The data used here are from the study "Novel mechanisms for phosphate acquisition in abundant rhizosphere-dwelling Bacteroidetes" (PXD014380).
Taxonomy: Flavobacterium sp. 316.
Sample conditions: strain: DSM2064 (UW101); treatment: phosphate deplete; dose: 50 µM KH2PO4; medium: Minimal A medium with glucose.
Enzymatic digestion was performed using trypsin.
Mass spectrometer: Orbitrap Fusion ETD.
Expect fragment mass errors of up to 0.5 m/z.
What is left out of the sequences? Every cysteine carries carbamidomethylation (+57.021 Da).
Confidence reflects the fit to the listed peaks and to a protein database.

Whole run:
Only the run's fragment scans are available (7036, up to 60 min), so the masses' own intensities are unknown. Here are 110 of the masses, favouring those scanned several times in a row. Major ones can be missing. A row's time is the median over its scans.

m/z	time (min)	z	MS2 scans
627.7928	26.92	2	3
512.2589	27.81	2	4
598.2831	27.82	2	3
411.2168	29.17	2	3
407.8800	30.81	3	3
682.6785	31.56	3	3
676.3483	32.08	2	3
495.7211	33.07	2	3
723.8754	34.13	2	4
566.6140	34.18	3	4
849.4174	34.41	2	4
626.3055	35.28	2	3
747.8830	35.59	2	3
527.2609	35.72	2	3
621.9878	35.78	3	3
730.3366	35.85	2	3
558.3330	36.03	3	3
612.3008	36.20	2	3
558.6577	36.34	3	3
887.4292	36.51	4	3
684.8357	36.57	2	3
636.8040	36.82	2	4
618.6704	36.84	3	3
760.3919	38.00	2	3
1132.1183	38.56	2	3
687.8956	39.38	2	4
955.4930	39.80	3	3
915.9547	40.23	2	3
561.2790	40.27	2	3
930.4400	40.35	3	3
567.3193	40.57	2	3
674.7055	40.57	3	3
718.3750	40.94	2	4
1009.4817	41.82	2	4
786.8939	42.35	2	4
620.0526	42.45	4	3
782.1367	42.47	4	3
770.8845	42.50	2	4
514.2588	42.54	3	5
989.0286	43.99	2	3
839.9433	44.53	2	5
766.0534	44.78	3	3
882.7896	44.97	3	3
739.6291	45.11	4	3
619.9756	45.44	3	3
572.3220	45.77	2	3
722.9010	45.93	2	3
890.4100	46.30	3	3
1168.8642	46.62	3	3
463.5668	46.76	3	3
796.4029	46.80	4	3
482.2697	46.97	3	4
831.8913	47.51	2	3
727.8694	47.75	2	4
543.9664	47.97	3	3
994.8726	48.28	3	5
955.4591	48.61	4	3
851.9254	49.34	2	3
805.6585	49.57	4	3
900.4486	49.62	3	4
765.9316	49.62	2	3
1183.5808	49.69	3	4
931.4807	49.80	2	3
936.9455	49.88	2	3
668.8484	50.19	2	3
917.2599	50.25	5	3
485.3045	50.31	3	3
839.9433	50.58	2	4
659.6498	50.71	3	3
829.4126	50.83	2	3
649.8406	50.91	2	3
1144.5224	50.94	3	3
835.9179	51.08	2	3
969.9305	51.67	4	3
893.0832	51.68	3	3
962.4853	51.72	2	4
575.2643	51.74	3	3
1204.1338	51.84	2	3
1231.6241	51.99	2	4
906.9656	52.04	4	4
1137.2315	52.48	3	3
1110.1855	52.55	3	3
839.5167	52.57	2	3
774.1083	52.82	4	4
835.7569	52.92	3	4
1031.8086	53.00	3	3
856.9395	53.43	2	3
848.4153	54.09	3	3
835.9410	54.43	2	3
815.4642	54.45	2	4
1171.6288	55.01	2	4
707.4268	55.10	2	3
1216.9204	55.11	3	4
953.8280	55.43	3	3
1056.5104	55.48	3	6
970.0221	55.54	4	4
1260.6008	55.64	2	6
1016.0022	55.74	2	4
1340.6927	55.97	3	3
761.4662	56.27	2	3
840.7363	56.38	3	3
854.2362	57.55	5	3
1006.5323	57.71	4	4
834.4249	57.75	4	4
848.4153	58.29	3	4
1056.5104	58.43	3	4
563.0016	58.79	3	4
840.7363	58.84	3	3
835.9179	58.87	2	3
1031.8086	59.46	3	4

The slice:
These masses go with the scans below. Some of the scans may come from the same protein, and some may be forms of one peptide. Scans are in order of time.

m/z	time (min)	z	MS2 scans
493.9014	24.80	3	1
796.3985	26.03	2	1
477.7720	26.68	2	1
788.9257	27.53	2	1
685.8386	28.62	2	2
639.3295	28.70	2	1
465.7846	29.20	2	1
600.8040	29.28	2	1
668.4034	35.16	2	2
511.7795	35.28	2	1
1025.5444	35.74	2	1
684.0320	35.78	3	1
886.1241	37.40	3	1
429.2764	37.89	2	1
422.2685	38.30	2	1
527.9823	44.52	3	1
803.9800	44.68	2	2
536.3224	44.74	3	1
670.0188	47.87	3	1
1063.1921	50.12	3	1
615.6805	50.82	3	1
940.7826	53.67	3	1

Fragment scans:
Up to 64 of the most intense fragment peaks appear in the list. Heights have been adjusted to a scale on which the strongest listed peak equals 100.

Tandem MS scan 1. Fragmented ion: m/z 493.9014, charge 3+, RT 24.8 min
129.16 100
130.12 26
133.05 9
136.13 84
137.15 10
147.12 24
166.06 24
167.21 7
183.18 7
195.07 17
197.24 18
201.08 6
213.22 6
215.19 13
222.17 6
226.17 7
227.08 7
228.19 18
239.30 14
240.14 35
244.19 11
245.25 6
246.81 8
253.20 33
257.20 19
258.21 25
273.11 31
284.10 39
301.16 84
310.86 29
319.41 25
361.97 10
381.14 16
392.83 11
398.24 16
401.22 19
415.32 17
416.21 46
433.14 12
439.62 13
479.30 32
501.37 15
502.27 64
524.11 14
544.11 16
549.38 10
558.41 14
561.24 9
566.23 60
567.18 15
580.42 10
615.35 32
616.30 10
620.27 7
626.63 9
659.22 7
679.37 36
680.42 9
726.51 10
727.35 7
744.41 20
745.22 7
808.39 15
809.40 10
Fragment matches: 147.12: y1+ +K, 479.30: y4+ +GM[Oxidation]Q, 240.14: y4++, 566.23: y5+ +S, 679.37: y6+ +L, 808.39: y7+ +E, 301.16: b2+ +YH, 416.21: b3+ +D, 401.22: b6++ +QKE, 501.37: b8++ +LS, 129.16: y1-H2O+, 257.20: y2-H2O+, 258.21: y2-NH3+, 273.11: a2+, 136.13: immonium Y, 567.18: y5+ iso1, 680.42: y6+ iso1, 809.40: y7+ iso1
First choice: YHDQKELSGM[Oxidation]QK
Confidence: 0.99
Competing matches: none
Protein: Uncharacterized protein (BB050_01623, A0A1G5C2L7, Flavobacterium anhuiense)

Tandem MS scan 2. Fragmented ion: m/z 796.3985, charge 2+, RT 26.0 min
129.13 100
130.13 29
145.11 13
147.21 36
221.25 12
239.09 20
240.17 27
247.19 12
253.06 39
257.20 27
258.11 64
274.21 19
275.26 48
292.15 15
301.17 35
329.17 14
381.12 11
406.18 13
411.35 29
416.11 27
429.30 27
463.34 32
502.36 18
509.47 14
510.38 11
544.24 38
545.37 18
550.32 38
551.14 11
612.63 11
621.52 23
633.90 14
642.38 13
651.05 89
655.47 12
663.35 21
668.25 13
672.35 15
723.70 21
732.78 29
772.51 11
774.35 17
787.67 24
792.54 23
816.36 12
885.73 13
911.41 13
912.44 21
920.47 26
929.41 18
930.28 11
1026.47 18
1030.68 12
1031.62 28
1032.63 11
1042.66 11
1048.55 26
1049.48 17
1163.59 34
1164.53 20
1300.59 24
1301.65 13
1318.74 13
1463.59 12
Fragment matches: 147.21: y1+ +K, 275.26: y2+ +Q, 406.18: y3+ +M, 463.34: y4+ +G, 550.32: y5+ +S, 663.35: y6+ +L, 792.54: y7+ +E, 920.47: y8+ +K, 1048.55: y9+ +Q, 1163.59: y10+ +D, 1300.59: y11+ +H, 651.05: y11++, 1463.59: y12+ +Y, 292.15: b2+ +KY, 429.30: b3+ +H, 544.24: b4+ +D, 672.35: b5+ +Q, 929.41: b7+ +KE, 1042.66: b8+ +L, 129.13: y1-H2O+, 257.20: y2-H2O+, 258.11: y2-NH3+, 774.35: y7-H2O+, 1030.68: y9-H2O+, 1031.62: y9-NH3+, 274.21: b2-H2O+, 411.35: b3-H2O+, 655.47: b5-NH3+, 911.41: b7-H2O+, 912.44: b7-NH3+, 787.67: prec-H2O++, 545.37: b4+ iso1, 551.14: y5+ iso1, 930.28: b7+ iso1, 1032.63: y9-NH3+ iso1, 1049.48: y9+ iso1, 1164.53: y10+ iso1, 1301.65: y11+ iso1
First choice: KYHDQKELSGMQK
Confidence: 0.99
Competing matches: none
Protein: Uncharacterized protein (BB050_01623, A0A1G5C2L7, Flavobacterium anhuiense)

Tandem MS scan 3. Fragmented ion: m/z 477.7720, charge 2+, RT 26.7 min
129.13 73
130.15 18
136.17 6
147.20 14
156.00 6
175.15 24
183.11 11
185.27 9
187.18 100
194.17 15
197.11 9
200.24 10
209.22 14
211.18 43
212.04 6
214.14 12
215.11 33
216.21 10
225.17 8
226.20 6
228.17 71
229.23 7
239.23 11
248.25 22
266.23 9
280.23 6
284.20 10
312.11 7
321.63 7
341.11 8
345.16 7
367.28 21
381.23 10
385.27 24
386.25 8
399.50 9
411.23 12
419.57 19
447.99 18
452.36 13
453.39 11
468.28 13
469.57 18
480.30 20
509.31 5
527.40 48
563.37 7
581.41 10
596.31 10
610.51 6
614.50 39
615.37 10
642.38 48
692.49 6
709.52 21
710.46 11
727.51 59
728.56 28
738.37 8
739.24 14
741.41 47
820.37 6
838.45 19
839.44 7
Fragment matches: 147.20: y1+ +K, 248.25: y2+ +T, 385.27: y3+ +H, 527.40: y5+ +AA, 614.50: y6+ +S, 727.51: y7+ +L, 228.17: b2+ +VQ, 129.13: y1-H2O+, 367.28: y3-H2O+, 509.31: y5-H2O+, 709.52: y7-H2O+, 211.18: b2-NH3+, 411.23: b4-NH3+, 200.24: a2+, 386.25: y3+ iso1, 615.37: y6+ iso1, 728.56: y7+ iso1
First choice: VQLSAAHTK
Confidence: 0.99
Competing matches: none
Protein: 2-amino-3-ketobutyrate coenzyme A ligase (kbl, A0A246GEH1, Flavobacterium columnare)

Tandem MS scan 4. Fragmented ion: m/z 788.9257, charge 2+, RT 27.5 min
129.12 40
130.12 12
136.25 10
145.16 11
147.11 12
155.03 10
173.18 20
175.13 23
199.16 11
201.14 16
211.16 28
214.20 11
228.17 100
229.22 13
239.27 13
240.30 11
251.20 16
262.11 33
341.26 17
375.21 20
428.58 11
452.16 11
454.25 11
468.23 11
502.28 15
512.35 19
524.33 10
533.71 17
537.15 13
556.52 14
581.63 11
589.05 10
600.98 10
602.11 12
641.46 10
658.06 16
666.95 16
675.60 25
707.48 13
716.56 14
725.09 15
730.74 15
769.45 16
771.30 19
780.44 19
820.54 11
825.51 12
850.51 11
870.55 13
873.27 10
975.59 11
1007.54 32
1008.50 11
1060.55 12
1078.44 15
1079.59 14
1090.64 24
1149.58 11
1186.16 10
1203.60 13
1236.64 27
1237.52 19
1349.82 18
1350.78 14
Compared with scan 3, this peptide measures about 622.31 Da heavier. The peaks in common include that scan's b2+ and y1+. Shifted by that mass: scan 3's y2+ to 870.55 (y7+ here), y3+ to 1007.54 (y8+ here), y5+ to 1149.58 (y10+ here), y6+ to 1236.64 (y11+ here), y7+ to 1349.82 (y12+ here).
Fragment matches: 147.11: y1+ +K, 262.11: y2+ +D, 375.21: y3+ +L, 512.35: y4+ +H, 641.46: y5+ +E, 769.45: y6+ +K, 870.55: y7+ +T, 1007.54: y8+ +H, 1149.58: y10+ +AA, 1236.64: y11+ +S, 1349.82: y12+ +L, 675.60: y12++, 228.17: b2+ +VQ, 341.26: b3+ +L, 707.48: b7+, 129.12: y1-H2O+, 1060.55: y9-H2O+, 211.16: b2-NH3+, 1008.50: y8+ iso1, 1237.52: y11+ iso1, 1350.78: y12+ iso1
First choice: VQLSAAHTKEHLDK
Confidence: 0.99
Competing matches: none
Protein: 2-amino-3-ketobutyrate coenzyme A ligase (kbl, A0A246GEH1, Flavobacterium columnare)

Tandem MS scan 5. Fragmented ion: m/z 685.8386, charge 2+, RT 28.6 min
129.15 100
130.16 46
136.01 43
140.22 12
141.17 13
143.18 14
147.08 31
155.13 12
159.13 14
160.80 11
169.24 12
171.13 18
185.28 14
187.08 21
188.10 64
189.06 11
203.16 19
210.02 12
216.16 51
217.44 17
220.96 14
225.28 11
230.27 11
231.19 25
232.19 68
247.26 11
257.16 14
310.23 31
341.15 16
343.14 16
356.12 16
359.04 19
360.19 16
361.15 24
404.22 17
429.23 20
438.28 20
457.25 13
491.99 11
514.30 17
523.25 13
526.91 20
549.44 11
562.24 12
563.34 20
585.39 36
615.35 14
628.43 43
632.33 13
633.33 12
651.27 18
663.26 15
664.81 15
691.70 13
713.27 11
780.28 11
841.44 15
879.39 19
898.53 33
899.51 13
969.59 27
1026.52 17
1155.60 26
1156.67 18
Fragment matches: 147.08: y1+ +K, 310.23: y2+ +Y, 457.25: y3+ +F, 514.30: y4+ +G, 585.39: y5+ +A, 713.27: y6+ +Q, 841.44: y7+ +K, 898.53: y8+ +G, 969.59: y9+ +A, 1155.60: y11+ +GE, 216.16: b2+ +NT, 129.15: y1-H2O+, 188.10: a2+, 136.01: immonium Y, 899.51: y8+ iso1, 1156.67: y11+ iso1
First choice: NTGEAGKQAGFYK
Confidence: 0.99
Competing matches: none
Protein: Dienelactone hydrolase (BB050_02933, A0AAC9D3I4, Flavobacterium anhuiense)

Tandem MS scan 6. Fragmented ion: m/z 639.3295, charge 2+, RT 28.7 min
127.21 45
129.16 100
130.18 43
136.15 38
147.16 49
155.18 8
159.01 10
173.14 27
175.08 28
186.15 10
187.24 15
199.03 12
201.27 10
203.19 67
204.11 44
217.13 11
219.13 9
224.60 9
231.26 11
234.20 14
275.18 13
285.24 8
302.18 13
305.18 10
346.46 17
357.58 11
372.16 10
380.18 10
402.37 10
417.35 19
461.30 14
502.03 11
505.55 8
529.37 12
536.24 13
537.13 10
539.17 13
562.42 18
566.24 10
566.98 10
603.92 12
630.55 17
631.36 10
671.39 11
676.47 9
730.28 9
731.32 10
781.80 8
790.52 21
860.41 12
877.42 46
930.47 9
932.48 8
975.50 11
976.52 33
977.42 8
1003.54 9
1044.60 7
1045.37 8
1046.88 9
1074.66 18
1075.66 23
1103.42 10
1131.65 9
Fragment matches: 147.16: y1+ +K, 234.20: y2+ +S, 305.18: y3+ +A, 790.52: y7+, 877.42: y8+ +S, 976.52: y9+ +V, 1075.66: y10+ +V, 603.92: y11++ +M, 203.19: b2+ +AM, 302.18: b3+ +V, 1044.60: b10+, 1131.65: b11+ +S, 129.16: y1-H2O+, 217.13: y2-NH3+, 860.41: y8-NH3+, 175.08: a2+, 630.55: prec-H2O++, 977.42: y9+ iso1
First choice: AMVVSAREEASK
Confidence: 0.99
Competing matches: none
Protein: Glutathione hydrolase proenzyme (SAMN02927916_0116, A0ABY0M546, Flavobacterium anhuiense)

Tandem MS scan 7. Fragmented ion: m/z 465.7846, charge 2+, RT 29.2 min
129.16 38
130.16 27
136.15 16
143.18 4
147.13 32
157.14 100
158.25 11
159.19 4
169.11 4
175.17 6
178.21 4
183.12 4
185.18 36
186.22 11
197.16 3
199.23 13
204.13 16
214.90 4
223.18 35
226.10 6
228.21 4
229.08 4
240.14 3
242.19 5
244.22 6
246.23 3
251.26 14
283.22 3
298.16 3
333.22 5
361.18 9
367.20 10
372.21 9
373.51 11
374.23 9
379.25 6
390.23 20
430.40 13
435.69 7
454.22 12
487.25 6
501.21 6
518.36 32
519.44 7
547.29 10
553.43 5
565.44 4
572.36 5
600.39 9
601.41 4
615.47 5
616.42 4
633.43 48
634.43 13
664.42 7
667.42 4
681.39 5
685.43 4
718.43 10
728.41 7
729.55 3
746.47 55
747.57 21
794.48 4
Fragment matches: 147.13: y1+ +K, 246.23: y2+ +V, 333.22: y3+ +S, 390.23: y4+ +G, 518.36: y5+ +K, 633.43: y6+ +D, 746.47: y7+ +I, 430.40: y8++ +L, 185.18: b2+ +AL, 298.16: b3+ +I, 685.43: b7+, 129.16: y1-H2O+, 228.21: y2-H2O+, 372.21: y4-H2O+, 615.47: y6-H2O+, 728.41: y7-H2O+, 667.42: b7-H2O+, 157.14: a2+, 519.44: y5+ iso1, 634.43: y6+ iso1, 729.55: y7-H2O+ iso1, 747.57: y7+ iso1
First choice: ALIDKGSVK
Confidence: 0.99
Competing matches: none
Protein: Iron complex transport system substrate-binding protein (SAMN02927916_3866, A0ABY0M0V8, Flavobacterium anhuiense)

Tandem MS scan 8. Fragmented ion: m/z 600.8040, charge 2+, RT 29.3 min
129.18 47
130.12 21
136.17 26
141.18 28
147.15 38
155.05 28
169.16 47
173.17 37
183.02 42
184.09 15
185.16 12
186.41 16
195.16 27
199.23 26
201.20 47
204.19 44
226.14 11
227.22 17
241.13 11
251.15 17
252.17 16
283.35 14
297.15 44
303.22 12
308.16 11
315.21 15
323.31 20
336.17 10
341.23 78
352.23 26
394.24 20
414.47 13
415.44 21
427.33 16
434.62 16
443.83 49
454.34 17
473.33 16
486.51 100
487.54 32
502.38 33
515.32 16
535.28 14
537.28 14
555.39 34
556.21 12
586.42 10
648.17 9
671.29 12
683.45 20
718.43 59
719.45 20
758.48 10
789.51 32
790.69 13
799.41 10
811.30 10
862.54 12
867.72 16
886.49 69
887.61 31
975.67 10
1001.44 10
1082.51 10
Fragment matches: 147.15: y1+ +K, 204.19: y2+ +G, 341.23: y3+ +H, 454.34: y4+ +L, 555.39: y5+ +T, 718.43: y6+ +Y, 789.51: y7+ +A, 886.49: y8+ +P, 443.83: y8++, 201.20: b2+ +EA, 315.21: b3+ +N, 129.18: y1-H2O+, 323.31: y3-H2O+, 183.02: b2-H2O+, 297.15: b3-H2O+, 394.24: b4-H2O+, 173.17: a2+, 136.17: immonium Y, 556.21: y5+ iso1, 719.45: y6+ iso1, 790.69: y7+ iso1, 887.61: y8+ iso1
First choice: EANPAYTLHGK
Confidence: 0.99
Competing matches: none
Protein: Oxidoreductase YvaA (yvaA, A0AAC9CYZ2, Flavobacterium anhuiense)

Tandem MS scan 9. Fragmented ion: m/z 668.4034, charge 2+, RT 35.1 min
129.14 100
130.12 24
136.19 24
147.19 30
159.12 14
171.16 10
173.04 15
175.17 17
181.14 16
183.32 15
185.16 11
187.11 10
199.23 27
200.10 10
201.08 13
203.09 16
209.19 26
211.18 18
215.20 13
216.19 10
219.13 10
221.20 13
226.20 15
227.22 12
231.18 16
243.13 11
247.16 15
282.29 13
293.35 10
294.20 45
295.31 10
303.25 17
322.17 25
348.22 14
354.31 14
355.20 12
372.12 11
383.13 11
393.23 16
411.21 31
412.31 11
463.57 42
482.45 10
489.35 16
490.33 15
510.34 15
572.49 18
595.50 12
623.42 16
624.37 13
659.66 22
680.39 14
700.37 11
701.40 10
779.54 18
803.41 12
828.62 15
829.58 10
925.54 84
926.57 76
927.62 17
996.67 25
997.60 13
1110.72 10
Fragment matches: 147.19: y1+ +K, 303.25: y3+ +GV, 572.49: y6+ +GVI, 700.37: y7+ +K, 828.62: y9+ +GA, 925.54: y10+ +P, 463.57: y10++, 996.67: y11+ +A, 411.21: b4+, 129.14: y1-H2O+, 209.19: b2-H2O+, 322.17: b3-H2O+, 393.23: b4-H2O+, 803.41: b9-H2O+, 199.23: a2+, 659.66: prec-H2O++, 412.31: b4+ iso1, 829.58: y9+ iso1, 997.60: y11+ iso1
First choice: EPIAPGAKGVIGVK
Confidence: 0.99
Competing matches: none
Protein: DUF1573 domain containing protein (NU08_4078, A0A444VTK1, Flavobacterium anhuiense)

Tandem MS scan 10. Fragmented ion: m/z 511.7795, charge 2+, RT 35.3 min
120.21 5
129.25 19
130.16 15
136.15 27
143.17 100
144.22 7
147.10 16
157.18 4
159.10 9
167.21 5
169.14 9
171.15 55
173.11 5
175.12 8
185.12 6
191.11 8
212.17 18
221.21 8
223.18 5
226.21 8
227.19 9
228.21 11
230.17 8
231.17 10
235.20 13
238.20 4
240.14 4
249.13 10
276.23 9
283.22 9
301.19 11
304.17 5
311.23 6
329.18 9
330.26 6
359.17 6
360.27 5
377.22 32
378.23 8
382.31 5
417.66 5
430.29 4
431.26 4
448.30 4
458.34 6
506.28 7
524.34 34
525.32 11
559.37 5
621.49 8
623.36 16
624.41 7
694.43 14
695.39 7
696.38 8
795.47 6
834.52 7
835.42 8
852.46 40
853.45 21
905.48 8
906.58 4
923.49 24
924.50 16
Fragment matches: 147.10: y1+ +K, 276.23: y2+ +E, 623.36: y5+ +TFV, 694.43: y6+ +A, 795.47: y7+ +T, 852.46: y8+ +G, 923.49: y9+ +A, 171.15: b2+ +VA, 228.21: b3+ +G, 329.18: b4+ +T, 834.52: y8-H2O+, 835.42: y8-NH3+, 905.48: y9-H2O+, 311.23: b4-H2O+, 382.31: b5-H2O+, 143.17: a2+, 301.19: a4+, 120.21: immonium F, 624.41: y5+ iso1, 695.39: y6+ iso1, 853.45: y8+ iso1, 906.58: y9-H2O+ iso1, 924.50: y9+ iso1
First choice: VAGTATFVEK
Confidence: 0.99
Competing matches: none
Protein: Superoxide dismutase [Cu-Zn] (sodC, A0AAC9GJ23, Flavobacterium anhuiense)

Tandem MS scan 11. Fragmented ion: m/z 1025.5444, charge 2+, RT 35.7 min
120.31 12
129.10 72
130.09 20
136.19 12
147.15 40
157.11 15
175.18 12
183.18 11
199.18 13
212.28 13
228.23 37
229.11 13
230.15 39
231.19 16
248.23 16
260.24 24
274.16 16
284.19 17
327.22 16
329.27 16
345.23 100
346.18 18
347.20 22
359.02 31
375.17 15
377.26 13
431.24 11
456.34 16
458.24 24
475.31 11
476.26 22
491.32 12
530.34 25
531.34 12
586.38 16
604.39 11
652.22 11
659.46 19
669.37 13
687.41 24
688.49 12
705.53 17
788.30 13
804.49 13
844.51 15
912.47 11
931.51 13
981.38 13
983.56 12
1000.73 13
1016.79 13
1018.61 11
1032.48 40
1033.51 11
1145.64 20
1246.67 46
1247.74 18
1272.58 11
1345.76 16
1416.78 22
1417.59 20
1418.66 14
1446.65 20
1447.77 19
Fragment matches: no assignments
First choice: not identified

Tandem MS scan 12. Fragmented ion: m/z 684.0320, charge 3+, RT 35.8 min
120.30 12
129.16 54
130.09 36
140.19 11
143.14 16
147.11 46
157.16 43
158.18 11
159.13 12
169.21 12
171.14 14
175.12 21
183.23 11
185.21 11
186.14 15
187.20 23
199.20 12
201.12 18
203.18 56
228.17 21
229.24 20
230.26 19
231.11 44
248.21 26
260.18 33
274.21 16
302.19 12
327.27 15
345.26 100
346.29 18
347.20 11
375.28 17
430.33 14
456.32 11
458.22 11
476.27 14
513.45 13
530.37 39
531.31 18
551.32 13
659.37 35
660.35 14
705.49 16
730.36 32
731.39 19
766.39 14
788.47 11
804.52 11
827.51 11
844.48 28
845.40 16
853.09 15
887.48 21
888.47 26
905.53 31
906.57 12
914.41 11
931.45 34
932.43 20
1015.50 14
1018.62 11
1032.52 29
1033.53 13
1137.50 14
Fragment matches: no assignments
First choice: unassigned

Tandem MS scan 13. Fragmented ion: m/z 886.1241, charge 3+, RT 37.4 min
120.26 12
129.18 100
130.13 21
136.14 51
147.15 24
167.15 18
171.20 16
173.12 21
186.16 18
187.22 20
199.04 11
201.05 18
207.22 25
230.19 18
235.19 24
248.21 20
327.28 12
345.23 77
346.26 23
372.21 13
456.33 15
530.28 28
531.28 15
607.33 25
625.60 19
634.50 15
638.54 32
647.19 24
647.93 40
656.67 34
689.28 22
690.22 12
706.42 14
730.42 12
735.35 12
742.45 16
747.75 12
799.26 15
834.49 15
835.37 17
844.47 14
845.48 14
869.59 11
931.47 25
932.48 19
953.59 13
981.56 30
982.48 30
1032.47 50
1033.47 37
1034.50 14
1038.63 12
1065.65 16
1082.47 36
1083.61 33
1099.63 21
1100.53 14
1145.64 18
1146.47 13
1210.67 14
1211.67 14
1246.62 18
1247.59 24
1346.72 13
Fragment matches: no assignments
First choice: not identified

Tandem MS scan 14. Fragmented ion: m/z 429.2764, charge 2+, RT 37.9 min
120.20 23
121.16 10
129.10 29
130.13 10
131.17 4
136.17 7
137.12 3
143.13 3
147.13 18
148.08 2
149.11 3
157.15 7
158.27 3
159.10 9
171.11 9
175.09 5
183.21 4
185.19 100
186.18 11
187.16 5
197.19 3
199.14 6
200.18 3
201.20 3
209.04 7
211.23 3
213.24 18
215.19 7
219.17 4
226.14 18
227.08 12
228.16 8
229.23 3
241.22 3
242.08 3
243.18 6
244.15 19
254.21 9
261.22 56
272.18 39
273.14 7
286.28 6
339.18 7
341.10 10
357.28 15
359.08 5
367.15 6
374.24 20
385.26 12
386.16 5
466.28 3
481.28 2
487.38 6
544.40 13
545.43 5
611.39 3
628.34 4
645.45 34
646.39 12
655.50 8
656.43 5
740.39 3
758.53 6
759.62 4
Fragment matches: 147.13: y1+ +K, 261.22: y2+ +N, 374.24: y3+ +I, 487.38: y4+ +L, 544.40: y5+ +G, 645.45: y6+ +T, 758.53: y7+ +L, 213.24: b2+ +VL, 129.10: y1-H2O+, 243.18: y2-H2O+, 357.28: y3-NH3+, 466.28: b5-H2O+, 185.19: a2+, 286.28: a3+, 244.15: y2-NH3+ or y4++, 545.43: y5+ iso1, 646.39: y6+ iso1, 759.62: y7+ iso1
First choice: VLTGLINK
Confidence: 0.99
Competing matches: none
Protein: Malonyl CoA-acyl carrier protein transacylase (SAMN02927916_0158, A0ABY0M543, Flavobacterium anhuiense)

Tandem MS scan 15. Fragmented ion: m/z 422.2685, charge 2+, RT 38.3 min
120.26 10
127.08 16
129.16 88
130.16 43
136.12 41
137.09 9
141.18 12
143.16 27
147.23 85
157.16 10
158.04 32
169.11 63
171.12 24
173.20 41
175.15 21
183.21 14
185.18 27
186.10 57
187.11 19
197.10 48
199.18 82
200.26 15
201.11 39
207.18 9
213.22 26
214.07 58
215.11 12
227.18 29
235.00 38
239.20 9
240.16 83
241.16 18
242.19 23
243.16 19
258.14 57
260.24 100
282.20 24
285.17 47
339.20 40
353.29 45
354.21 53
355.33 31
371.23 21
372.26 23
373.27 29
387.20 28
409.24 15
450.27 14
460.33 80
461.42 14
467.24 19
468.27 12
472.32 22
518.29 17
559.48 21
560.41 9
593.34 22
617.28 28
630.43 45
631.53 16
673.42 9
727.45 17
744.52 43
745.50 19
Fragment matches: 147.23: y1+ +K, 260.24: y2+ +L, 373.27: y3+ +I, 460.33: y4+ +S, 559.48: y5+ +V, 630.43: y6+ +A, 744.52: y7+ +N, 214.07: b2+ +VN, 285.17: b3+ +A, 129.16: y1-H2O+, 242.19: y2-H2O+, 727.45: y7-NH3+, 197.10: b2-NH3+, 186.10: a2+, 461.42: y4+ iso1, 560.41: y5+ iso1, 631.53: y6+ iso1, 745.50: y7+ iso1
First choice: VNAVSILK
Confidence: 0.99
Competing matches: none
Protein: Bifunctional aldehyde dehydrogenase/enoyl-CoA hydratase (NU08_0751, A0A444W247, Flavobacterium anhuiense)

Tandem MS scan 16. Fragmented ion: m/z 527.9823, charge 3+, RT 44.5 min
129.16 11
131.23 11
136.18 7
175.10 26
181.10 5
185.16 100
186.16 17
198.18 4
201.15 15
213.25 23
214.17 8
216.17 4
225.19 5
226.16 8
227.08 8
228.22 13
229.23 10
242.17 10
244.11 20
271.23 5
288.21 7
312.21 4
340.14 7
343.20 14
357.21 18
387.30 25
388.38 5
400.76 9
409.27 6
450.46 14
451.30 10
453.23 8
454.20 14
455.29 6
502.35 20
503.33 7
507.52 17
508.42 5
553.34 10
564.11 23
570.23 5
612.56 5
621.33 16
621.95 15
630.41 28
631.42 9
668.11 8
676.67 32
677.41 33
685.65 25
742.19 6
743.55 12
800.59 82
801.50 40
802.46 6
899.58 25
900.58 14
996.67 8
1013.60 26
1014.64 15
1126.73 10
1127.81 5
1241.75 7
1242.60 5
Fragment matches: no assignments
First choice: no confident match

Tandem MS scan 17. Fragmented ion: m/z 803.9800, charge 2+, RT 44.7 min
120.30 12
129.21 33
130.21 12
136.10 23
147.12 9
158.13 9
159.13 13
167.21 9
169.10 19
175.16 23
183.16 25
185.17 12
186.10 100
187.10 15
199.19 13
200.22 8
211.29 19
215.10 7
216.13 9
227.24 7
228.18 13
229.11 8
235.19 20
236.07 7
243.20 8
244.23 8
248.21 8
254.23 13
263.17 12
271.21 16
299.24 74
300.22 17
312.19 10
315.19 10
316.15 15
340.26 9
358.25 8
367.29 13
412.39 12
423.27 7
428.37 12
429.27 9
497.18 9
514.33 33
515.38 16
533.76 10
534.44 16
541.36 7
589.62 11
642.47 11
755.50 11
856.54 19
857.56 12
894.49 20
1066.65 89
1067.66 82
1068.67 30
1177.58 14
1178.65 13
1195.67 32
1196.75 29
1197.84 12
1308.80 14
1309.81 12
Fragment matches: 175.16: y1+ +R, 514.33: y4+ +PLE, 642.47: y5+ +K, 755.50: y6+ +L, 856.54: y7+ +T, 1066.65: y9+ +PI, 533.76: y9++, 1195.67: y10+ +E, 1308.80: y11+ +I, 186.10: b2+ +AN, 299.24: b3+ +I, 412.39: b4+ +I, 541.36: b5+ +E, 169.10: b2-NH3+, 271.21: a3+, 158.13: a2+ or y1-NH3+, 857.56: y7+ iso1, 1196.75: y10+ iso1, 1309.81: y11+ iso1
First choice: ANIIEPITLKPLER
Confidence: 0.99
Competing matches: none
Protein: Deoxyuridine 5'-triphosphate nucleotidohydrolase (dut, A0A1G5BW74, Flavobacterium anhuiense)

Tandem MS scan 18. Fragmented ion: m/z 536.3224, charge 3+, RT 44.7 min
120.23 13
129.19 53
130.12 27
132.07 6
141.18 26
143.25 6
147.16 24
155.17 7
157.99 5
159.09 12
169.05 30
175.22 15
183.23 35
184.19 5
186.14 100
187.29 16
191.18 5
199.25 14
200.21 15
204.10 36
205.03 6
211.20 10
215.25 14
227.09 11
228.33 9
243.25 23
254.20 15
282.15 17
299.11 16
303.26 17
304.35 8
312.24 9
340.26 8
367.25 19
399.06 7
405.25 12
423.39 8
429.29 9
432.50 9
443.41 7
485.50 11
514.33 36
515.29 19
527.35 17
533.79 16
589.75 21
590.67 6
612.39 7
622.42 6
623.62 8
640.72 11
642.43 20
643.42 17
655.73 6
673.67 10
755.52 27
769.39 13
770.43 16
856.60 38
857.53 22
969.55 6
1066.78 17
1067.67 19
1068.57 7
Same neutral mass as scan 17, at another charge and at about the same time. Shared peaks include that scan's b3+, y1+, y4+, y5+, y6+, y7+, y9+ and y9++.
Fragment matches: 175.22: y1+ +R, 514.33: y4+ +PLE, 642.43: y5+ +K, 755.52: y6+ +L, 856.60: y7+ +T, 969.55: y8+ +I, 485.50: y8++, 1066.78: y9+ +P, 533.79: y9++, 186.14: b2+ +AN, 299.11: b3+ +I, 169.05: b2-NH3+, 282.15: b3-NH3+, 367.25: b7-H2O++, 857.53: y7+ iso1
First choice: ANIIEPITLKPLER
Confidence: 0.99
Competing matches: none
Protein: Deoxyuridine 5'-triphosphate nucleotidohydrolase (dut, A0A1G5BW74, Flavobacterium anhuiense)

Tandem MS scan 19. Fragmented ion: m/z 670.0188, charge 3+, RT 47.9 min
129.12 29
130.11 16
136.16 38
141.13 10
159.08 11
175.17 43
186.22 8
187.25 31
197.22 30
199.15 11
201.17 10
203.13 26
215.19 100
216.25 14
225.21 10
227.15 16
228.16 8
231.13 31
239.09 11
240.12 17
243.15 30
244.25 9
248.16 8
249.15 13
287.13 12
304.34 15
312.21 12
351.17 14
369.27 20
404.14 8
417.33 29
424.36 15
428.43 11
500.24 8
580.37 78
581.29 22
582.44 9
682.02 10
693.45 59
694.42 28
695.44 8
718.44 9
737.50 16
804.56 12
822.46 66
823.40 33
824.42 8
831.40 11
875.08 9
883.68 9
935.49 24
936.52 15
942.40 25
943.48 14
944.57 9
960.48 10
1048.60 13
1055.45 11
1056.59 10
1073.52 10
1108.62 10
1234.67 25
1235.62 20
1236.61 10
Fragment matches: 175.17: y1+ +R, 304.34: y2+ +E, 417.33: y3+ +I, 580.37: y4+ +Y, 693.45: y5+ +L, 822.46: y6+ +E, 935.49: y7+ +L, 1048.60: y8+ +L, 1234.67: y10+ +GE, 682.02: y11++ +K, 883.68: y15++, 243.15: b2+ +EL, 831.40: b8+, 960.48: b9+ +E, 1073.52: b10+ +L, 287.13: y2-NH3+, 225.21: b2-H2O+, 312.21: b3-H2O+, 369.27: b4-H2O+, 500.24: b5-H2O+, 215.19: a2+, 136.16: immonium Y, 581.29: y4+ iso1, 694.42: y5+ iso1, 823.40: y6+ iso1, 936.52: y7+ iso1, 1235.62: y10+ iso1
First choice: ELSGMQKGELLELYIER
Confidence: 0.99
Competing matches: none
Protein: Uncharacterized protein (BB050_01623, A0A1G5C2L7, Flavobacterium anhuiense)

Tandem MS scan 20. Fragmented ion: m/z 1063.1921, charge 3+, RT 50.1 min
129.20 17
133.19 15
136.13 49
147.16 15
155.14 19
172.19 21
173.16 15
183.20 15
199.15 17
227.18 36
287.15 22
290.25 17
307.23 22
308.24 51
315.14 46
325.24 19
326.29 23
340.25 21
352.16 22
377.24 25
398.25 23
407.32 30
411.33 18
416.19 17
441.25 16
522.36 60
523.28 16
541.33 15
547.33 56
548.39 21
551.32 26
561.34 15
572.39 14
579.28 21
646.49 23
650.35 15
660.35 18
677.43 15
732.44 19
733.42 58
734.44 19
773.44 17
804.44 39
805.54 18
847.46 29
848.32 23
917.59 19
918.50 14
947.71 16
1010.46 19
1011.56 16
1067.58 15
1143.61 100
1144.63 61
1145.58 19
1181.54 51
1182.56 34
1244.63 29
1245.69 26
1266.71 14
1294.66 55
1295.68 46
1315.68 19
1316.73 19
Fragment matches: 147.16: y1+ +K, 377.24: y3+ +TE, 547.33: y5+ +GL, 646.49: y6+ +V, 733.42: y7+ +S, 804.44: y8+ +A, 917.59: y9+ +I, 1143.61: y11+ +PE, 572.39: y11++, 1244.63: y12+ +T, 1315.68: y13+ +A, 947.71: y18++, 308.24: b3+ +GLH, 407.32: b4+ +V, 541.33: b10++, 1294.66: b12+ +NV, 129.20: y1-H2O+, 290.25: b3-H2O+, 1266.71: a12+, 136.13: immonium Y, 548.39: y5+ iso1, 734.44: y7+ iso1, 805.54: y8+ iso1, 918.50: y9+ iso1, 1144.63: y11+ iso1, 1245.69: y12+ iso1, 1295.68: b12+ iso1, 1316.73: y13+ iso1
First choice: GLHVEPIDYGNVPGCTYATPEIASVGLTEK
Confidence: 0.90
Competing matches: none
Protein: Dihydrolipoyl dehydrogenase (lpd, A0AAC9GJ50, Flavobacterium anhuiense)

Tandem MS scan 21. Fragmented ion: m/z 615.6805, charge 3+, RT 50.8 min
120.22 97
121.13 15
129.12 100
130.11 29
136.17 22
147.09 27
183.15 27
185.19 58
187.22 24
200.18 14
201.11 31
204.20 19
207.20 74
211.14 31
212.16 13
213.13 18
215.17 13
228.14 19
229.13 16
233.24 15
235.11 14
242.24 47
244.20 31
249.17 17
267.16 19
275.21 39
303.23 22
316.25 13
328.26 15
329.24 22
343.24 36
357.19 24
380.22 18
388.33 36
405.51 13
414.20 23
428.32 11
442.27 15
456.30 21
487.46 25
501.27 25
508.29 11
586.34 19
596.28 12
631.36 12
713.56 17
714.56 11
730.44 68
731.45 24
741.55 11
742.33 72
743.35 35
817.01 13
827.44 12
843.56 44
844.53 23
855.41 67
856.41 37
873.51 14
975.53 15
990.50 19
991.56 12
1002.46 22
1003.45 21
Fragment matches: no assignments
First choice: no reliable match

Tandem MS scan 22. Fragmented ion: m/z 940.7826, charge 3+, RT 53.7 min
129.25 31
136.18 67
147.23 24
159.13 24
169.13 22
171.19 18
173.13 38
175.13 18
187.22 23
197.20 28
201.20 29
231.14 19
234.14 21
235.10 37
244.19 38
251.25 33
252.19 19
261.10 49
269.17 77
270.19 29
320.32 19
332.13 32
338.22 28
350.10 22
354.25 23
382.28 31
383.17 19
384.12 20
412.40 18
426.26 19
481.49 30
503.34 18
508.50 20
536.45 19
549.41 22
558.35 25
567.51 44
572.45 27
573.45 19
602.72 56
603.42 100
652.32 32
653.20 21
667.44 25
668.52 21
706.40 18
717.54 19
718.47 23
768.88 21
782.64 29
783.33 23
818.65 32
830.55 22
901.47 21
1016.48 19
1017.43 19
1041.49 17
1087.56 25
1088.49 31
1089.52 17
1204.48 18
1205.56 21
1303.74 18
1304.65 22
Fragment matches: 269.17: y2+ +HL, 382.28: y3+ +I, 481.49: y4+ +V, 667.44: y6+ +GE, 830.55: y7+ +Y, 901.47: y8+ +A, 1016.48: y9+ +D, 1087.56: y10+ +A, 201.20: b2+ +SI, 338.22: b3+ +H, 572.45: b5+ +PH, 567.51: b10++, 1204.48: b11+ +A, 1303.74: b12+ +V, 652.32: b12++, 782.64: b14++ +ME, 251.25: y2-H2O+, 173.13: a2+, 602.72: b11++ or b17+++, 136.18: immonium Y
First choice: SIHPHPTM[Oxidation]SEAVMEAVADAYGEVIHL
Confidence: 0.99
Competing matches: none
Protein: Dihydrolipoyl dehydrogenase (lpd, A0AAC9GJ50, Flavobacterium anhuiense)

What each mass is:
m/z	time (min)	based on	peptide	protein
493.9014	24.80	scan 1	YHDQKELSGM[Oxidation]QK	Uncharacterized protein (A0A1G5C2L7)
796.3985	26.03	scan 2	KYHDQKELSGMQK	Uncharacterized protein (A0A1G5C2L7)
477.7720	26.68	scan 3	VQLSAAHTK	kbl
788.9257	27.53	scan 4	VQLSAAHTKEHLDK	kbl
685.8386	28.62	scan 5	NTGEAGKQAGFYK	Dienelactone hydrolase (A0AAC9D3I4)
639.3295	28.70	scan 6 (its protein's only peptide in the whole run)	AMVVSAREEASK	Glutathione hydrolase proenzyme (A0ABY0M546) (rests on one peptide)
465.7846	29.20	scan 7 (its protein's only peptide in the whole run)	ALIDKGSVK	Iron complex transport system substrate-binding protein (A0ABY0M0V8) (rests on one peptide)
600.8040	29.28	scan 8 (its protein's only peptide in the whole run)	EANPAYTLHGK	yvaA (rests on one peptide)
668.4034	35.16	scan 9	EPIAPGAKGVIGVK	DUF1573 domain containing protein (A0A444VTK1)
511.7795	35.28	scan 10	VAGTATFVEK	sodC
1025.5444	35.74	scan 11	not assigned	-
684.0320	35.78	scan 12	not assigned	-
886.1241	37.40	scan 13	not assigned	-
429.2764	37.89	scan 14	VLTGLINK	Malonyl CoA-acyl carrier protein transacylase (A0ABY0M543)
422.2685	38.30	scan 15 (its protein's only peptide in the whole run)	VNAVSILK	Bifunctional aldehyde dehydrogenase/enoyl-CoA hydratase (A0A444W247) (rests on one peptide)
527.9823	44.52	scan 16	not assigned	-
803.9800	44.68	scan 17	ANIIEPITLKPLER	dut
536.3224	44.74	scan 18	ANIIEPITLKPLER	dut
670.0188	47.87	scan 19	ELSGMQKGELLELYIER	Uncharacterized protein (A0A1G5C2L7)
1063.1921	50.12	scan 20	GLHVEPIDYGNVPGCTYATPEIASVGLTEK	lpd
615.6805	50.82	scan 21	not assigned	-
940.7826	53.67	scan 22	SIHPHPTM[Oxidation]SEAVMEAVADAYGEVIHL	lpd

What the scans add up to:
- Scans 1, 2 and 19: 3 peptides of Uncharacterized protein (BB050_01623, A0A1G5C2L7, Flavobacterium anhuiense). These scans cover residues 39-61 of its 150 residues.
- Scans 3 and 4: 2 peptides of 2-amino-3-ketobutyrate coenzyme A ligase (kbl, A0A246GEH1, Flavobacterium columnare). These scans cover residues 368-381 of its 397 residues.
- Scans 20 and 22: 2 peptides of Dihydrolipoyl dehydrogenase (lpd, A0AAC9GJ50, Flavobacterium anhuiense). These scans cover residues 332-361 and 437-462 of its 462 residues.